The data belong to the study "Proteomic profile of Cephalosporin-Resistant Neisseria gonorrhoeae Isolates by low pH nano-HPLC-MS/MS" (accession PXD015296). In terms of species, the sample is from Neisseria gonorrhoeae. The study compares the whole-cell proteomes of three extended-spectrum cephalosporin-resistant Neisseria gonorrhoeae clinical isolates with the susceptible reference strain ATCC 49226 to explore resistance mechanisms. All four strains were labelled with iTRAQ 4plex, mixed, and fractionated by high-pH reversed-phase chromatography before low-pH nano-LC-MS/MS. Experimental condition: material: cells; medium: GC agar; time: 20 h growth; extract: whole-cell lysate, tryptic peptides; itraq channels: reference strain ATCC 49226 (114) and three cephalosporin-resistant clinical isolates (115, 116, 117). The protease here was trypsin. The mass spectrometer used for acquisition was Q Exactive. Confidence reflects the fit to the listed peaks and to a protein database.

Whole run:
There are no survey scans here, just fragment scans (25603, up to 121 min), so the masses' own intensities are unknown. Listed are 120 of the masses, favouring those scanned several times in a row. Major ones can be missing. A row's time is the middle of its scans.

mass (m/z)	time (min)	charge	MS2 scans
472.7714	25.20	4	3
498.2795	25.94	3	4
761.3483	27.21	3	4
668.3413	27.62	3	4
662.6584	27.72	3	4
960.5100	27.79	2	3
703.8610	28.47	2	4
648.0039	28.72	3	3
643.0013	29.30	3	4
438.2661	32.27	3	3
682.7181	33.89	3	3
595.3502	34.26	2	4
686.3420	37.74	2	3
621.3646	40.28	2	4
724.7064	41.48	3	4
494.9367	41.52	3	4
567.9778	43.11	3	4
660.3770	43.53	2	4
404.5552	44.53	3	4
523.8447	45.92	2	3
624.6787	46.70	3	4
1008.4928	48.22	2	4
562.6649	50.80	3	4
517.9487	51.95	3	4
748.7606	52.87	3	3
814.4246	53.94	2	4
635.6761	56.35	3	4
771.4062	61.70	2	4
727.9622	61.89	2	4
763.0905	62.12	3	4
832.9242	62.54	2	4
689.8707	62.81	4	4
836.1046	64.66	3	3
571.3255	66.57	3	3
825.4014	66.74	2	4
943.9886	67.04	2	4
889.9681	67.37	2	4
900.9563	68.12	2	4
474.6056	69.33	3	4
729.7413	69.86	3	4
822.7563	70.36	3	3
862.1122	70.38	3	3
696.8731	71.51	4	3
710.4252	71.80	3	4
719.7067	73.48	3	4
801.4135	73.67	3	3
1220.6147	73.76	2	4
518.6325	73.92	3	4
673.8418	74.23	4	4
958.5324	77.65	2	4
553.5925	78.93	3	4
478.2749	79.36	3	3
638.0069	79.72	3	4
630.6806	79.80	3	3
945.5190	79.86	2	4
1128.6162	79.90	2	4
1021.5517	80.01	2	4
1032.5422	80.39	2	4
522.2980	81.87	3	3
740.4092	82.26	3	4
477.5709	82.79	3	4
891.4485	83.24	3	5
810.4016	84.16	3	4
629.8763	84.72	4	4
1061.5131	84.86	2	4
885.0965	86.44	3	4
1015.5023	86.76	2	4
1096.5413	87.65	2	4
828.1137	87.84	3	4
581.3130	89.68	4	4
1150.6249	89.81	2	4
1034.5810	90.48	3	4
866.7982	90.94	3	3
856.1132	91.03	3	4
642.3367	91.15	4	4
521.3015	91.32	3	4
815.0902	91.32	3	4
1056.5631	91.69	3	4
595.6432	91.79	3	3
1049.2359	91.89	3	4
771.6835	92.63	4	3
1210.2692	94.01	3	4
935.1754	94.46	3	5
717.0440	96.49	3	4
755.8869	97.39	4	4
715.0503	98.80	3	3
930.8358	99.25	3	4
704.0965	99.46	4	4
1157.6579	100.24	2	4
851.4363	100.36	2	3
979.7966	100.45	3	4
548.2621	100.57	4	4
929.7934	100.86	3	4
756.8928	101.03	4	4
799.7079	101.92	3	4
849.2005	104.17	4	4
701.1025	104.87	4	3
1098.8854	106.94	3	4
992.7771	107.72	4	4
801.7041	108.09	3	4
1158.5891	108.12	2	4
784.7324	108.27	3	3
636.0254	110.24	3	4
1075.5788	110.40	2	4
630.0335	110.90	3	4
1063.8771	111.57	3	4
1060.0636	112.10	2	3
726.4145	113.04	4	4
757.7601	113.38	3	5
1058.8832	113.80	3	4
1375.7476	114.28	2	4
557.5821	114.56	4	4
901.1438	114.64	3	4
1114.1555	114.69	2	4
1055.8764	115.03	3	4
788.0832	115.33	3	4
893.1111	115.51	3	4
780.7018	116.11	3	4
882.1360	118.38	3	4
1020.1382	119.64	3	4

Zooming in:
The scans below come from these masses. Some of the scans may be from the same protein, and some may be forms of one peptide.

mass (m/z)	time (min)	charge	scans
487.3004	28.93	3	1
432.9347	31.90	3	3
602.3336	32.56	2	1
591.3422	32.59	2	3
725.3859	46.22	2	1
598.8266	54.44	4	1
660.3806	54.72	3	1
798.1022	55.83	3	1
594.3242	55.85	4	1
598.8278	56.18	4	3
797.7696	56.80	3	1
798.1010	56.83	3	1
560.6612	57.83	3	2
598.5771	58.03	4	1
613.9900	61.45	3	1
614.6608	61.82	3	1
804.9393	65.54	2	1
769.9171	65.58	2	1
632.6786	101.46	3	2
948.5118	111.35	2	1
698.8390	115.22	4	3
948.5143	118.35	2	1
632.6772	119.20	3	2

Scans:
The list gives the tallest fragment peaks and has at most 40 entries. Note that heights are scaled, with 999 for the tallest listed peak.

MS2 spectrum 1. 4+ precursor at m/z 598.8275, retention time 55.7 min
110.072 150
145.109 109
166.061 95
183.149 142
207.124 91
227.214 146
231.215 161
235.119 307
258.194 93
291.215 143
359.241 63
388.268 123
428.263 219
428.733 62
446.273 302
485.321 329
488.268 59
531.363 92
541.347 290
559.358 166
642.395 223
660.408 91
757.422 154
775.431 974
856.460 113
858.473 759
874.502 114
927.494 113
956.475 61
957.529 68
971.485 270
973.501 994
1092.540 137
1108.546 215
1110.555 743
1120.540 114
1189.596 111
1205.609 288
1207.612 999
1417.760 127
Assigned peaks: y1 291.215 | y2 388.268 | y3 485.321 | y6 858.473 | y7 973.501 | y8 1110.555 | y9 1207.612 | y11 1417.760 | b1 258.194 | b2 359.241 | b3 446.273 | b4 559.358 | b5 660.408 | b6 775.431 | b7 874.502 | y7-NH3 956.475 | b3-H2O 428.263 | b4-H2O 541.347 | b5-H2O 642.395 | b6-H2O 757.422 | b8-H2O 957.529 | a4 531.363 | int. PH-CO 207.124 | int. PH 235.119 | H immonium 110.072 | tag ion 145.109
Peptide call: [iTRAQ4plex]-ITSITDVTPLPHN[Deamidated]GC[Carbamidomethyl]RPPK[iTRAQ4plex]
Probability correct: 99%
Source protein: Small ribosomal subunit protein uS11 (rpsK, Q5F5V0)

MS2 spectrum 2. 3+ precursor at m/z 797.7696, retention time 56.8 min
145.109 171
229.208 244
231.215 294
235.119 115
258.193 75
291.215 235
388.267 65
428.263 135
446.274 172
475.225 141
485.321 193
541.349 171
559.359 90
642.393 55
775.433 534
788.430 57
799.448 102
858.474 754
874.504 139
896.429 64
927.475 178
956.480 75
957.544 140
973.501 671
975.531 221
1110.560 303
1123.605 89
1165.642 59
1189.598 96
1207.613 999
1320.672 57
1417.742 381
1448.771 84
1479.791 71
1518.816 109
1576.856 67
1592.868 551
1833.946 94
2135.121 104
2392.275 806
Against scan 1, this peptide measures about 0.99 Da lighter. Shared peaks include that scan's b3, b4, b6, b7, y1, y2, y3 and y6.
Assigned peaks: y1 291.215 | y2 388.267 | y3 485.321 | y6 858.474 | b1 258.193 | b3 446.274 | b4 559.359 | b6 775.433 | b7 874.504 | y9-NH3 1189.598 | b3-H2O 428.263 | b4-H2O 541.349 | b5-H2O 642.393 | b8-H2O 957.544 | tag ion 145.109
Peptide call: [iTRAQ4plex]-ITSITDVTPLPHNGC[Carbamidomethyl]RPPK[iTRAQ4plex]
Probability correct: 99%
Source protein: Small ribosomal subunit protein uS11 (rpsK, Q5F5V0)

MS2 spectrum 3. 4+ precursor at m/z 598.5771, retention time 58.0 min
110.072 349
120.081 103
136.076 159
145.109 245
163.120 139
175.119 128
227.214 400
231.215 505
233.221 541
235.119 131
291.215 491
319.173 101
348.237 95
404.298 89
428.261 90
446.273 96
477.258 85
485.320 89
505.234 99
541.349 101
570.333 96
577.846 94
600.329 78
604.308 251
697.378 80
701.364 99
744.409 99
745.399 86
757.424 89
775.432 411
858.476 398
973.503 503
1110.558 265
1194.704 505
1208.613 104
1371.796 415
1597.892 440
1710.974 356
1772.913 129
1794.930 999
The same neutral mass as scan 2, in a different charge state. The peaks in common include scan 2's b3, b6, y1, y3 and y6.
Assigned peaks: y1 291.215 | y3 485.320 | y6 858.476 | b3 446.273 | b6 775.432 | b3-H2O 428.261 | b4-H2O 541.349 | b6-H2O 757.424 | H immonium 110.072 | tag ion 145.109
Peptide call: [iTRAQ4plex]-ITSITDVTPLPHNGC[Carbamidomethyl]RPPK[iTRAQ4plex]
Probability correct: 90%
Source protein: Small ribosomal subunit protein uS11 (rpsK, Q5F5V0)

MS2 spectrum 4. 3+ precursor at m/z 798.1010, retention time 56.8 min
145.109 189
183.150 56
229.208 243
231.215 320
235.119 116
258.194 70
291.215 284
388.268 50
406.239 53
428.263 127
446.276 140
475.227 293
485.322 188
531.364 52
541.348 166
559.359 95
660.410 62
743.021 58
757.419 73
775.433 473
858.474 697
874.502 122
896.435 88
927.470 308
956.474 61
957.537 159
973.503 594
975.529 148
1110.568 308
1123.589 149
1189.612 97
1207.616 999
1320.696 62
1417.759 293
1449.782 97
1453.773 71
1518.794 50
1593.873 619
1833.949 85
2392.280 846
The same neutral mass as scan 1, at another charge. Shared peaks include scan 1's y1, y2, y3, y6, y7, y8, y9 and y11.
Assigned peaks: y1 291.215 | y2 388.268 | y3 485.322 | y6 858.474 | y7 973.503 | y8 1110.568 | y9 1207.616 | y10 1320.696 | y11 1417.759 | y12 1518.794 | y15 1833.949 | b1 258.194 | b3 446.276 | b4 559.359 | b5 660.410 | b6 775.433 | b7 874.502 | y7-NH3 956.474 | b3-H2O 428.263 | b4-H2O 541.348 | b6-H2O 757.419 | b8-H2O 957.537 | a4 531.364 | parent 2392.280 | int. PH 235.119 | tag ion 145.109
Peptide call: [iTRAQ4plex]-ITSITDVTPLPHN[Deamidated]GC[Carbamidomethyl]RPPK[iTRAQ4plex]
Probability correct: 99%
Source protein: Small ribosomal subunit protein uS11 (rpsK, Q5F5V0)

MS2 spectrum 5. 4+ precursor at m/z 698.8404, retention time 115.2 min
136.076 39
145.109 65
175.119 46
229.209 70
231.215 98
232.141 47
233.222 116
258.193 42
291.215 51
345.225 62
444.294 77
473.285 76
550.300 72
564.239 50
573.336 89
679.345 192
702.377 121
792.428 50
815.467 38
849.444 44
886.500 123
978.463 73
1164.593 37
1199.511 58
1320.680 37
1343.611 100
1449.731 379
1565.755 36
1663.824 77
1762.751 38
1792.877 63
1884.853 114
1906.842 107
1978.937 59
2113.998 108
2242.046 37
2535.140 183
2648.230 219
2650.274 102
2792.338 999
Assigned peaks: nothing assigned
Peptide call: no reliable match

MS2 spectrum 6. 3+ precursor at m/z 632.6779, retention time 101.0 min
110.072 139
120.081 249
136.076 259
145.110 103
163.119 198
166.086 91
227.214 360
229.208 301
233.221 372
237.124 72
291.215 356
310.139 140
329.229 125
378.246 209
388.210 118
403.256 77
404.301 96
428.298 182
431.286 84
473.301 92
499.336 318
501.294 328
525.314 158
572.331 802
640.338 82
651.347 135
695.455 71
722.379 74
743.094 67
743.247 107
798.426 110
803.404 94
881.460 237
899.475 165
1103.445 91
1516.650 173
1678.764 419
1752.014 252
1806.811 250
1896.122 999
Assigned peaks: y5 651.347 | y6 722.379 | b2 329.229 | b3 428.298 | b4 499.336 | b6-H2O 695.455 | F immonium 120.081 | tag ion 145.110
Peptide call: [iTRAQ4plex]-AIVALTESGSTAFEISR
Probability correct: 90%
Source protein: Pyruvate kinase (pyk, A0A1D3FCV4)

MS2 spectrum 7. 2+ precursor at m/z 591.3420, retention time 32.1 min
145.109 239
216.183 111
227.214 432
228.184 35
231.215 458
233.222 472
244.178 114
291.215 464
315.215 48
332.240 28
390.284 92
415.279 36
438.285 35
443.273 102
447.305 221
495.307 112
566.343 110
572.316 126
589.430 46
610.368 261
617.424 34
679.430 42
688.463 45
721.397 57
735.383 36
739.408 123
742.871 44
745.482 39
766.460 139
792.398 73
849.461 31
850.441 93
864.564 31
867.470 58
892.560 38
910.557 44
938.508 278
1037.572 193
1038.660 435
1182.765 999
Assigned peaks: y1 291.215 | y2 390.284 | y3 447.305 | y4 610.368 | y5 739.408 | y6 867.470 | y7 938.508 | b1 244.178 | b2 315.215 | b3 443.273 | b4 572.316 | b5 735.383 | b6 792.398 | y5-H2O 721.397 | y6-H2O 849.461 | y6-NH3 850.441 | a1 216.183 | a3 415.279 | tag ion 145.109
Peptide call: [iTRAQ4plex]-VAQEYGVK[iTRAQ4plex]
Probability correct: 99%
Source protein: Small ribosomal subunit protein uS11 (rpsK, Q5F5V0)
Looks chimeric with: [iTRAQ4plex]-K[iTRAQ4plex]SIAGFK[iTRAQ4plex] (2+), giving y2 438.285 | y3 495.307 | y4 566.343 | b3 617.424 | y5 679.430 | b4 688.463 | b5 745.482 | y6 766.460

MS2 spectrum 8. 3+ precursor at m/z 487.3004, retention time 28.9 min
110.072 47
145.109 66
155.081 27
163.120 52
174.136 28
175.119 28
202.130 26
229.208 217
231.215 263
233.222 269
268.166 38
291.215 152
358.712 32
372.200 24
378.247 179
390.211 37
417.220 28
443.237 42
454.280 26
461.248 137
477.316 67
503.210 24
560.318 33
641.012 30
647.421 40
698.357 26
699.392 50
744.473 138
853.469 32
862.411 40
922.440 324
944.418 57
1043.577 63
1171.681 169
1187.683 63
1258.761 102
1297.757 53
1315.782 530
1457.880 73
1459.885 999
Assigned peaks: y1 291.215 | y2 378.247 | y3 477.316 | y5 647.421 | y6 744.473 | y11 1258.761 | b1 202.130 | b3 390.211 | b4 461.248 | b5 560.318 | b6^2+ 358.712 | b3-H2O 372.200 | b4-H2O 443.237 | b6-NH3 699.392 | b8-NH3 853.469 | a1 174.136 | parent 1459.885 | int. PGL 268.166 | tag ion 145.109
Peptide call: [iTRAQ4plex]-GSTAVRPGLVSK[iTRAQ4plex]
Probability correct: 99%
Source protein: Pyruvate kinase (pyk, A0A1D3FCV4)

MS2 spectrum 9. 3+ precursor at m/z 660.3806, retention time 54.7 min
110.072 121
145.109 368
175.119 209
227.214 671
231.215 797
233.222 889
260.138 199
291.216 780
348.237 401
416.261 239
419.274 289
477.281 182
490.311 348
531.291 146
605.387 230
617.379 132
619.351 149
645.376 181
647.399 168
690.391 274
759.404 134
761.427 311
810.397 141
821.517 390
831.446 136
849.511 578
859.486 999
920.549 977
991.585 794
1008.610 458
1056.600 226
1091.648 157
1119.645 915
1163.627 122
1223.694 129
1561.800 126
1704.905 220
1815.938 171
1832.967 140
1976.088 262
Assigned peaks: y1 291.216 | y2 348.237 | y3 419.274 | y4 490.311 | y5 619.351 | y6 690.391 | y7 761.427 | b3 605.387 | b5 849.511 | b6 920.549 | b7 991.585 | b8 1119.645 | b10^2+ 645.376 | a5 821.517 | a8 1091.648 | tag ion 145.109
Peptide call: [iTRAQ4plex]-K[iTRAQ4plex]STPFAAQVAAEAAGK[iTRAQ4plex]
Probability correct: 99%
Source protein: Small ribosomal subunit protein uS11 (rpsK, Q5F5V0)

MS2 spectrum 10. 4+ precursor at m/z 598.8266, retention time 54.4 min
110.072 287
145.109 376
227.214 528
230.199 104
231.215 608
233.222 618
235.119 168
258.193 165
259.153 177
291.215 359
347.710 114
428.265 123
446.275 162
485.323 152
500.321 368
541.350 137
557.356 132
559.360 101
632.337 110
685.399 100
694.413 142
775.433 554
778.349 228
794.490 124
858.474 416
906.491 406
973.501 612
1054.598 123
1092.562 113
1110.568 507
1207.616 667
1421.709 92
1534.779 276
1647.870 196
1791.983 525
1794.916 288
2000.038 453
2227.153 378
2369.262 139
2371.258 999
Same precursor as scan 1. Recurring here: scan 1's b4, b6, y1, y3, y6, y7, y8 and y9.
Assigned peaks: y1 291.215 | y3 485.323 | y6 858.474 | y7 973.501 | y8 1110.568 | y9 1207.616 | b1 258.193 | b3 446.275 | b4 559.360 | b6 775.433 | b3-H2O 428.265 | b4-H2O 541.350 | b9-H2O 1054.598 | a1 230.199 | H immonium 110.072 | tag ion 145.109
Peptide call: [iTRAQ4plex]-ITSITDVTPLPHN[Deamidated]GC[Carbamidomethyl]RPPK[iTRAQ4plex]
Probability correct: 99%
Source protein: Small ribosomal subunit protein uS11 (rpsK, Q5F5V0)

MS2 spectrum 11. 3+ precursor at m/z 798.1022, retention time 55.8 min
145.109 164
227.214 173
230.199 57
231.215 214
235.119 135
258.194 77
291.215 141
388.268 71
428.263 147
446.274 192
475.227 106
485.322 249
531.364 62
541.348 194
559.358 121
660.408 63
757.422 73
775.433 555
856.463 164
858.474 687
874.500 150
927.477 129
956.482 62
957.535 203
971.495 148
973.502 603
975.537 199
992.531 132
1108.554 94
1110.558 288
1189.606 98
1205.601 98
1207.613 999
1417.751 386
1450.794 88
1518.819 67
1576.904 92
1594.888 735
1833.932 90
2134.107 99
Same precursor as scan 4. Shared peaks include that scan's y2, y3, y6, y7, y8, y9, y11 and y15.
Assigned peaks: y1 291.215 | y2 388.268 | y3 485.322 | y6 858.474 | y7 973.502 | y8 1110.558 | y9 1207.613 | y11 1417.751 | y15 1833.932 | b1 258.194 | b3 446.274 | b4 559.358 | b5 660.408 | b6 775.433 | b7 874.500 | y7-NH3 956.482 | b3-H2O 428.263 | b4-H2O 541.348 | b6-H2O 757.422 | b8-H2O 957.535 | a1 230.199 | a4 531.364 | int. PH 235.119 | tag ion 145.109
Peptide call: [iTRAQ4plex]-ITSITDVTPLPHN[Deamidated]GC[Carbamidomethyl]RPPK[iTRAQ4plex]
Probability correct: 99%
Source protein: Small ribosomal subunit protein uS11 (rpsK, Q5F5V0)

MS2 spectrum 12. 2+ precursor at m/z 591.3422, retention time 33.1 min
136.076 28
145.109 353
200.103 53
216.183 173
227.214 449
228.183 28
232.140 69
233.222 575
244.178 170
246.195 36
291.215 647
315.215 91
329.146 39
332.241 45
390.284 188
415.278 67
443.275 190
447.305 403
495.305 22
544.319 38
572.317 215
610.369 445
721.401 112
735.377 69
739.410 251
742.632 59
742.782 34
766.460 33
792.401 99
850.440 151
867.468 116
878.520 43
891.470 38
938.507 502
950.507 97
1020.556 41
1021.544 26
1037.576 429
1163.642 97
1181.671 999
The same precursor as scan 7. Shared peaks include scan 7's b6, y1, y2, y3, y4, y5, y6 and y7.
Assigned peaks: y1 291.215 | y2 390.284 | y3 447.305 | y4 610.369 | y5 739.410 | y6 867.468 | y7 938.507 | b1 244.178 | b2 315.215 | b3 443.275 | b4 572.317 | b5 735.377 | b6 792.401 | b7 891.470 | y5-H2O 721.401 | y6-NH3 850.440 | a1 216.183 | a3 415.278 | a4 544.319 | parent 1181.671 | int. AQ 200.103 | int. AQE 329.146 | Y immonium 136.076 | tag ion 145.109
Peptide call: [iTRAQ4plex]-VAQEYGVK[iTRAQ4plex]
Probability correct: 99%
Source protein: Small ribosomal subunit protein uS11 (rpsK, Q5F5V0)

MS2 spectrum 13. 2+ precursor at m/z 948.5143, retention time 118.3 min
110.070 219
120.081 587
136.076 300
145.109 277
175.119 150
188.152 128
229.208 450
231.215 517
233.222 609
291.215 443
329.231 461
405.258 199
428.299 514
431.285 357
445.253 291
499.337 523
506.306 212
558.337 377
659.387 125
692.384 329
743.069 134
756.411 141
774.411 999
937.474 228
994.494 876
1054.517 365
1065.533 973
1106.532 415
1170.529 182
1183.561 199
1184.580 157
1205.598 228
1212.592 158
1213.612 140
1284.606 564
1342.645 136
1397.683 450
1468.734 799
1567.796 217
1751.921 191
Same neutral mass as scan 6, in a different charge state, but 17 min later. Recurring here: scan 6's b2, b3 and b4.
Assigned peaks: y1 175.119 | y10 1054.517 | y11 1183.561 | y12 1284.606 | y13 1397.683 | y14 1468.734 | y15 1567.796 | b2 329.231 | b3 428.299 | b4 499.337 | a1 188.152 | F immonium 120.081 | tag ion 145.109
Peptide call: [iTRAQ4plex]-AIVALTESGSTAFEISR
Probability correct: 90%
Source protein: Pyruvate kinase (pyk, A0A1D3FCV4)
Looks chimeric with: [iTRAQ4plex]-VSNLTDYGAFVEIEQGIEGLVHVSEM[Oxidation]DWTNK[iTRAQ4plex] (4+), giving y1 291.215 | y2 405.258 | b3 445.253 | y3 506.306 | b4 558.337 | b5 659.387 | y4 692.384 | b6 774.411 | b7 937.474 | b8 994.494 | b9 1065.533 | y8 1170.529

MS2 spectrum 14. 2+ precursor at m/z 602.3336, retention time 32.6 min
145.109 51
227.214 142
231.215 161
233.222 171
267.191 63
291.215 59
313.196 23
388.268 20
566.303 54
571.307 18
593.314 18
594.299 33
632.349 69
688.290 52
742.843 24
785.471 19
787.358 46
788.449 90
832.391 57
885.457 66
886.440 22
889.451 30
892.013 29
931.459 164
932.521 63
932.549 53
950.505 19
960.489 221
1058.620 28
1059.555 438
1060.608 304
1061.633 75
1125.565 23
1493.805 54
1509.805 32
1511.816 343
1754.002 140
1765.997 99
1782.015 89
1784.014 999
Assigned peaks: y1 291.215 | y6 889.451 | y7 960.489 | b4 594.299 | a4 566.303 | tag ion 145.109
Peptide call: [iTRAQ4plex]-VAQEYGVK[iTRAQ4plex] plus a sodium ion in place of a proton (+21.982 Da), site not determined
Probability correct: 40%
Source protein: Small ribosomal subunit protein uS11 (rpsK, Q5F5V0), if the peptide is right

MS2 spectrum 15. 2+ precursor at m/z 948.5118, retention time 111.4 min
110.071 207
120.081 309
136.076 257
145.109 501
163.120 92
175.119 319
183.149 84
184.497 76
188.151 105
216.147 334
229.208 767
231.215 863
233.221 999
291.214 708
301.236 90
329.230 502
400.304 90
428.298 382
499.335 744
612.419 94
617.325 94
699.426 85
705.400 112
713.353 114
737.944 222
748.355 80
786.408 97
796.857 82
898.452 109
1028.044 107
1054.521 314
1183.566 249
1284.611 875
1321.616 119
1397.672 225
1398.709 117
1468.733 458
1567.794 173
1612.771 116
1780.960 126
The same neutral mass as scan 6, at another charge, but 10 min later. Shared peaks include scan 6's b2, b3 and b4.
Assigned peaks: y1 175.119 | y10 1054.521 | y11 1183.566 | y12 1284.611 | y13 1397.672 | y14 1468.733 | y15 1567.794 | b1 216.147 | b2 329.230 | b3 428.298 | b4 499.335 | b5 612.419 | a1 188.151 | a2 301.236 | a3 400.304 | F immonium 120.081 | tag ion 145.109
Peptide call: [iTRAQ4plex]-AIVALTESGSTAFEISR
Probability correct: 99%
Source protein: Pyruvate kinase (pyk, A0A1D3FCV4)

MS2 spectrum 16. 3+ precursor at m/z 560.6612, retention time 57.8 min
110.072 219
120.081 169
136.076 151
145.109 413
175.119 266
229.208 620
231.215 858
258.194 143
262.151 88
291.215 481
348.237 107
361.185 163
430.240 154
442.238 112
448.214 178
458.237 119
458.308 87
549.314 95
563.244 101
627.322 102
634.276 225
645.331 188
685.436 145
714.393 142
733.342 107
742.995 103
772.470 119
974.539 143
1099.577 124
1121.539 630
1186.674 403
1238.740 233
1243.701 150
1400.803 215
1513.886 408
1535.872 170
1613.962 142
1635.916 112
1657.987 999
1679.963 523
Assigned peaks: y1 291.215 | b2 361.185 | b3 448.214 | parent 1679.963 | F immonium 120.081 | tag ion 145.109
Peptide call: [iTRAQ4plex]-ESSVRALNALGFK[iTRAQ4plex]
Probability correct: 90%
Source protein: Small ribosomal subunit protein uS11 (rpsK, Q5F5V0)

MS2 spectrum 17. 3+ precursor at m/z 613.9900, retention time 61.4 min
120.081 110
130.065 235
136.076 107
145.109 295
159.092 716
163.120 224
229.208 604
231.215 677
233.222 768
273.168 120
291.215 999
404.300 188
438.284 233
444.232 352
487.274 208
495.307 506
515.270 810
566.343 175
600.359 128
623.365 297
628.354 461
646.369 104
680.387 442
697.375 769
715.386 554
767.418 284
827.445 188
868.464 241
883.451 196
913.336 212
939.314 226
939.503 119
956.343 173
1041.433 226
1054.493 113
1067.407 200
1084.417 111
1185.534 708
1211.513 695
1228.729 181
Assigned peaks: y1 291.215 | y2 438.284 | y3 495.307 | y4 566.343 | y5 623.365 | y6 680.387 | y7 767.418 | y8 868.464 | y9 939.503 | b1 273.168 | b3 444.232 | b4 515.270 | b5 628.354 | b6 715.386 | b6-H2O 697.375 | b7-H2O 883.451 | a4 487.274 | a5 600.359 | F immonium 120.081 | W immonium 159.092 | tag ion 145.109
Peptide call: [iTRAQ4plex]-QGNALSWATSGGAGFK[iTRAQ4plex]
Probability correct: 99%
Source protein: Small ribosomal subunit protein uS11 (rpsK, Q5F5V0)

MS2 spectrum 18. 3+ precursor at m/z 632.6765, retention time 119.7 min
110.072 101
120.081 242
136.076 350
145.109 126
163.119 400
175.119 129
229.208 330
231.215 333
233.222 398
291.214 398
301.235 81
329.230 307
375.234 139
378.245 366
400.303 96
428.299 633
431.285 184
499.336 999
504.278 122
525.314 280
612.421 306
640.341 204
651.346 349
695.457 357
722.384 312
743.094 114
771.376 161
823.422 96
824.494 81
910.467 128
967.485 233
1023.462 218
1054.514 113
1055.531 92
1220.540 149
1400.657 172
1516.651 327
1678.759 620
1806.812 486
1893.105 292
Same neutral mass as scan 15, in a different charge state, but 8 min later. Shared peaks include scan 15's b2, b3, b4, b5, y1 and y10.
Assigned peaks: y1 175.119 | y3 375.234 | y4 504.278 | y5 651.346 | y6 722.384 | y8 910.467 | y9 967.485 | y10 1054.514 | b2 329.230 | b3 428.299 | b4 499.336 | b5 612.421 | b6-H2O 695.457 | b7-H2O 824.494 | a2 301.235 | a3 400.303 | F immonium 120.081 | tag ion 145.109
Peptide call: [iTRAQ4plex]-AIVALTESGSTAFEISR
Probability correct: 99%
Source protein: Pyruvate kinase (pyk, A0A1D3FCV4)

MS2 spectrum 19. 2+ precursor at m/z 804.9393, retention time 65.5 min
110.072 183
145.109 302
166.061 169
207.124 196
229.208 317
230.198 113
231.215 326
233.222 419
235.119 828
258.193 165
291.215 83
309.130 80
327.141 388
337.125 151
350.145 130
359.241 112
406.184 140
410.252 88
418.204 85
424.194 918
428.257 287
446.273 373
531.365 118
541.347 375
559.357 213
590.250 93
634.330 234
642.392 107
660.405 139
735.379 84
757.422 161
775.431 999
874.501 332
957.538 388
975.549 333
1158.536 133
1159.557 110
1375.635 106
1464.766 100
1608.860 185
Compared with scan 2, this peptide measures about 782.42 Da lighter. The peaks in common include that scan's b1, b3, b4, b6 and b7.
Assigned peaks: y3 327.141 | y4 424.194 | y6 634.330 | y7 735.379 | b1 258.193 | b2 359.241 | b3 446.273 | b4 559.357 | b5 660.405 | b6 775.431 | b7 874.501 | b8 975.549 | y3-H2O 309.130 | y4-H2O 406.184 | b4-H2O 541.347 | b5-H2O 642.392 | b6-H2O 757.422 | b8-H2O 957.538 | a1 230.198 | a4 531.365 | int. PH-CO 207.124 | int. PH 235.119 | H immonium 110.072 | tag ion 145.109
Peptide call: [iTRAQ4plex]-ITSITDVTPLPHNG
Probability correct: 99%
Source protein: Small ribosomal subunit protein uS11 (rpsK, Q5F5V0)

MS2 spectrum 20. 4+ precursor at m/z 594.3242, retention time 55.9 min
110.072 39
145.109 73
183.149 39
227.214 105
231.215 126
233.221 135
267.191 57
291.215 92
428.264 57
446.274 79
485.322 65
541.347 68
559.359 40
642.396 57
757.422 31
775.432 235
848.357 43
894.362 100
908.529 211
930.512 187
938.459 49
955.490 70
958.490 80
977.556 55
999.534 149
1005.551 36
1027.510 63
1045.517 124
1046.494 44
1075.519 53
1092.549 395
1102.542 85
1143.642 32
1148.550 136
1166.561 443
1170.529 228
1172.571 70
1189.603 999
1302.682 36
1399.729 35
Against scan 3, this peptide measures about 17.01 Da lighter. Shared peaks include scan 3's b3, b6, y1 and y3.
Assigned peaks: y1 291.215 | y3 485.322 | y7 955.490 | y8 1092.549 | y9 1189.603 | y10 1302.682 | y11 1399.729 | b3 446.274 | b4 559.359 | b6 775.432 | y7-NH3 938.459 | y8-NH3 1075.519 | y9-NH3 1172.571 | b3-H2O 428.264 | b4-H2O 541.347 | b5-H2O 642.396 | b6-H2O 757.422 | H immonium 110.072 | tag ion 145.109
Peptide call: [iTRAQ4plex]-ITSITDVTPLPHN[Ammonia-loss]GC[Carbamidomethyl]RPPK[iTRAQ4plex]
Probability correct: 70%
Source protein: Small ribosomal subunit protein uS11 (rpsK, Q5F5V0), if the peptide is right

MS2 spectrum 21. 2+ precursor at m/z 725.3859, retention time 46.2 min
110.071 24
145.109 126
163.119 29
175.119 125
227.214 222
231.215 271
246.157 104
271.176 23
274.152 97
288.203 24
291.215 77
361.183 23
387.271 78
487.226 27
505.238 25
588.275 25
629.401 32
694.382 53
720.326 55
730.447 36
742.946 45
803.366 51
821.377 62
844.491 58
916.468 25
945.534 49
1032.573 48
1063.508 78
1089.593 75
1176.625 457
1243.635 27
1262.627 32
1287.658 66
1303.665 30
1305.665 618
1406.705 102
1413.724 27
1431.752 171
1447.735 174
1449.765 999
Assigned peaks: y1 175.119 | y2 288.203 | y3 387.271 | y5 629.401 | y6 730.447 | y7 844.491 | y8 945.534 | y9 1032.573 | y10 1089.593 | y11 1176.625 | b1 274.152 | b2 361.183 | b4 505.238 | b6 720.326 | b7 821.377 | b9 1063.508 | y2-NH3 271.176 | b4-H2O 487.226 | b5-H2O 588.275 | b7-H2O 803.366 | a1 246.157 | parent 1449.765 | tag ion 145.109
Peptide call: [iTRAQ4plex]-ESGSTNTLEVLR
Probability correct: 99%
Source protein: Pyruvate kinase (pyk, A0A1D3FCV4)

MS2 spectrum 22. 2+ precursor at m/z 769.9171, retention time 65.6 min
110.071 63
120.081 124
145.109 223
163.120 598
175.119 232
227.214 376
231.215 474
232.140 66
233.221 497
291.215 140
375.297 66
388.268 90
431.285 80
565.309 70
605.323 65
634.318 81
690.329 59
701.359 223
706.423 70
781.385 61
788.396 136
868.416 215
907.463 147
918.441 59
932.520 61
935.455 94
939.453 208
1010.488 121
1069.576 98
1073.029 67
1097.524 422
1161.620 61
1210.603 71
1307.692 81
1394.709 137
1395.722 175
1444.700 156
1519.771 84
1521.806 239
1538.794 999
Assigned peaks: y1 175.119 | y5 605.323 | y11 1307.692 | b1 232.140 | b5-H2O 690.329 | F immonium 120.081 | tag ion 145.109
Peptide call: [iTRAQ4plex]-SFNNTIITITDR
Probability correct: 60%
Source protein: Small ribosomal subunit protein uS11 (rpsK, Q5F5V0), if the peptide is right

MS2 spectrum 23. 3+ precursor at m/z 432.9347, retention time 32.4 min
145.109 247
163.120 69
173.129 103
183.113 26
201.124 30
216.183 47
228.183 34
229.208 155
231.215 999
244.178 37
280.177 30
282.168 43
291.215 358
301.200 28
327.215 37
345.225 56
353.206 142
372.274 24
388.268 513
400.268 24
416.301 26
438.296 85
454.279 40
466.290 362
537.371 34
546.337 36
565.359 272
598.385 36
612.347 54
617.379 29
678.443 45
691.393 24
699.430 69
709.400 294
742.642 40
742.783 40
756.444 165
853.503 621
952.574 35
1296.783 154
Assigned peaks: nothing assigned
Peptide call: not identified

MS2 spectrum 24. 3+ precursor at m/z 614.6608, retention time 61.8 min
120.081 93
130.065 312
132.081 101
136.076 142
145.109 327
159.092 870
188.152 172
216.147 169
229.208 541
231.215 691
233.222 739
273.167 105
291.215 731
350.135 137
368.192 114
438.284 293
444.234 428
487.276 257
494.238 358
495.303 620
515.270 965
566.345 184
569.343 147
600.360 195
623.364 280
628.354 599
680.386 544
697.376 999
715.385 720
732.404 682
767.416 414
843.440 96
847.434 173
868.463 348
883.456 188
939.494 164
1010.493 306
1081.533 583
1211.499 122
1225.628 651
Assigned peaks: y1 291.215 | y2 438.284 | y3 495.303 | y4 566.345 | y5 623.364 | y6 680.386 | y7 767.416 | y8 868.463 | y9 939.494 | b1 273.167 | b3 444.234 | b4 515.270 | b5 628.354 | b6 715.385 | b6-H2O 697.376 | b7-H2O 883.456 | a4 487.276 | a5 600.360 | F immonium 120.081 | W immonium 159.092 | tag ion 145.109
Peptide call: [iTRAQ4plex]-QGNALSWATSGGAGFK[iTRAQ4plex] as its M+2 isotope
Probability correct: 99%
Source protein: Small ribosomal subunit protein uS11 (rpsK, Q5F5V0)

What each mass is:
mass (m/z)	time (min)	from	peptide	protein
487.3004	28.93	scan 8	[iTRAQ4plex]-GSTAVRPGLVSK[iTRAQ4plex]	pyk
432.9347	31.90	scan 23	not assigned	-
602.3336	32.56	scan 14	[iTRAQ4plex]-VAQEYGVK[iTRAQ4plex] with a sodium ion in place of a proton (+21.982 Da); the site is not settled (only a guess)	rpsK, if the peptide is right
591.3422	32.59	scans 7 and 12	[iTRAQ4plex]-VAQEYGVK[iTRAQ4plex]	rpsK
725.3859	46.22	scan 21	[iTRAQ4plex]-ESGSTNTLEVLR	pyk
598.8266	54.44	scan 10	[iTRAQ4plex]-ITSITDVTPLPHN[Deamidated]GC[Carbamidomethyl]RPPK[iTRAQ4plex]	rpsK
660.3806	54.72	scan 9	[iTRAQ4plex]-K[iTRAQ4plex]STPFAAQVAAEAAGK[iTRAQ4plex]	rpsK
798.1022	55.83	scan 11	[iTRAQ4plex]-ITSITDVTPLPHN[Deamidated]GC[Carbamidomethyl]RPPK[iTRAQ4plex]	rpsK
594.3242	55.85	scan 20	[iTRAQ4plex]-ITSITDVTPLPHN[Ammonia-loss]GC[Carbamidomethyl]RPPK[iTRAQ4plex] (uncertain)	rpsK, if the peptide is right
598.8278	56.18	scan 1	[iTRAQ4plex]-ITSITDVTPLPHN[Deamidated]GC[Carbamidomethyl]RPPK[iTRAQ4plex]	rpsK
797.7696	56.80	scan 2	[iTRAQ4plex]-ITSITDVTPLPHNGC[Carbamidomethyl]RPPK[iTRAQ4plex]	rpsK
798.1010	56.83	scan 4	[iTRAQ4plex]-ITSITDVTPLPHN[Deamidated]GC[Carbamidomethyl]RPPK[iTRAQ4plex]	rpsK
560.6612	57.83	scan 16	[iTRAQ4plex]-ESSVRALNALGFK[iTRAQ4plex]	rpsK
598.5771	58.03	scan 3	[iTRAQ4plex]-ITSITDVTPLPHNGC[Carbamidomethyl]RPPK[iTRAQ4plex]	rpsK
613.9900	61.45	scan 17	[iTRAQ4plex]-QGNALSWATSGGAGFK[iTRAQ4plex]	rpsK
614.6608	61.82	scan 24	[iTRAQ4plex]-QGNALSWATSGGAGFK[iTRAQ4plex] as its M+2 isotope	rpsK
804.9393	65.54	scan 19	[iTRAQ4plex]-ITSITDVTPLPHNG	rpsK
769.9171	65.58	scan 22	[iTRAQ4plex]-SFNNTIITITDR (uncertain)	rpsK, if the peptide is right
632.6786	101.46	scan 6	[iTRAQ4plex]-AIVALTESGSTAFEISR	pyk
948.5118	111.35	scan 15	[iTRAQ4plex]-AIVALTESGSTAFEISR	pyk
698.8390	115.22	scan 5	not assigned	-
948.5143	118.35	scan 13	[iTRAQ4plex]-AIVALTESGSTAFEISR	pyk
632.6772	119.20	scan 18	[iTRAQ4plex]-AIVALTESGSTAFEISR	pyk

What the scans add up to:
- Scans 1, 2, 3, 4, 7, 9, 10, 11, 12, 16, 17, 19 and 24: 6 peptides of Small ribosomal subunit protein uS11 (rpsK, Q5F5V0). These scans cover residues 40-55, 59-82 and 96-127 of its 131 residues. Scans 14, 20 and 22 may belong here too.
- Scans 6, 8, 13, 15, 18 and 21: 3 peptides of Pyruvate kinase (pyk, A0A1D3FCV4). These scans cover residues 224-235, 391-407 and 477-488 of its 490 residues.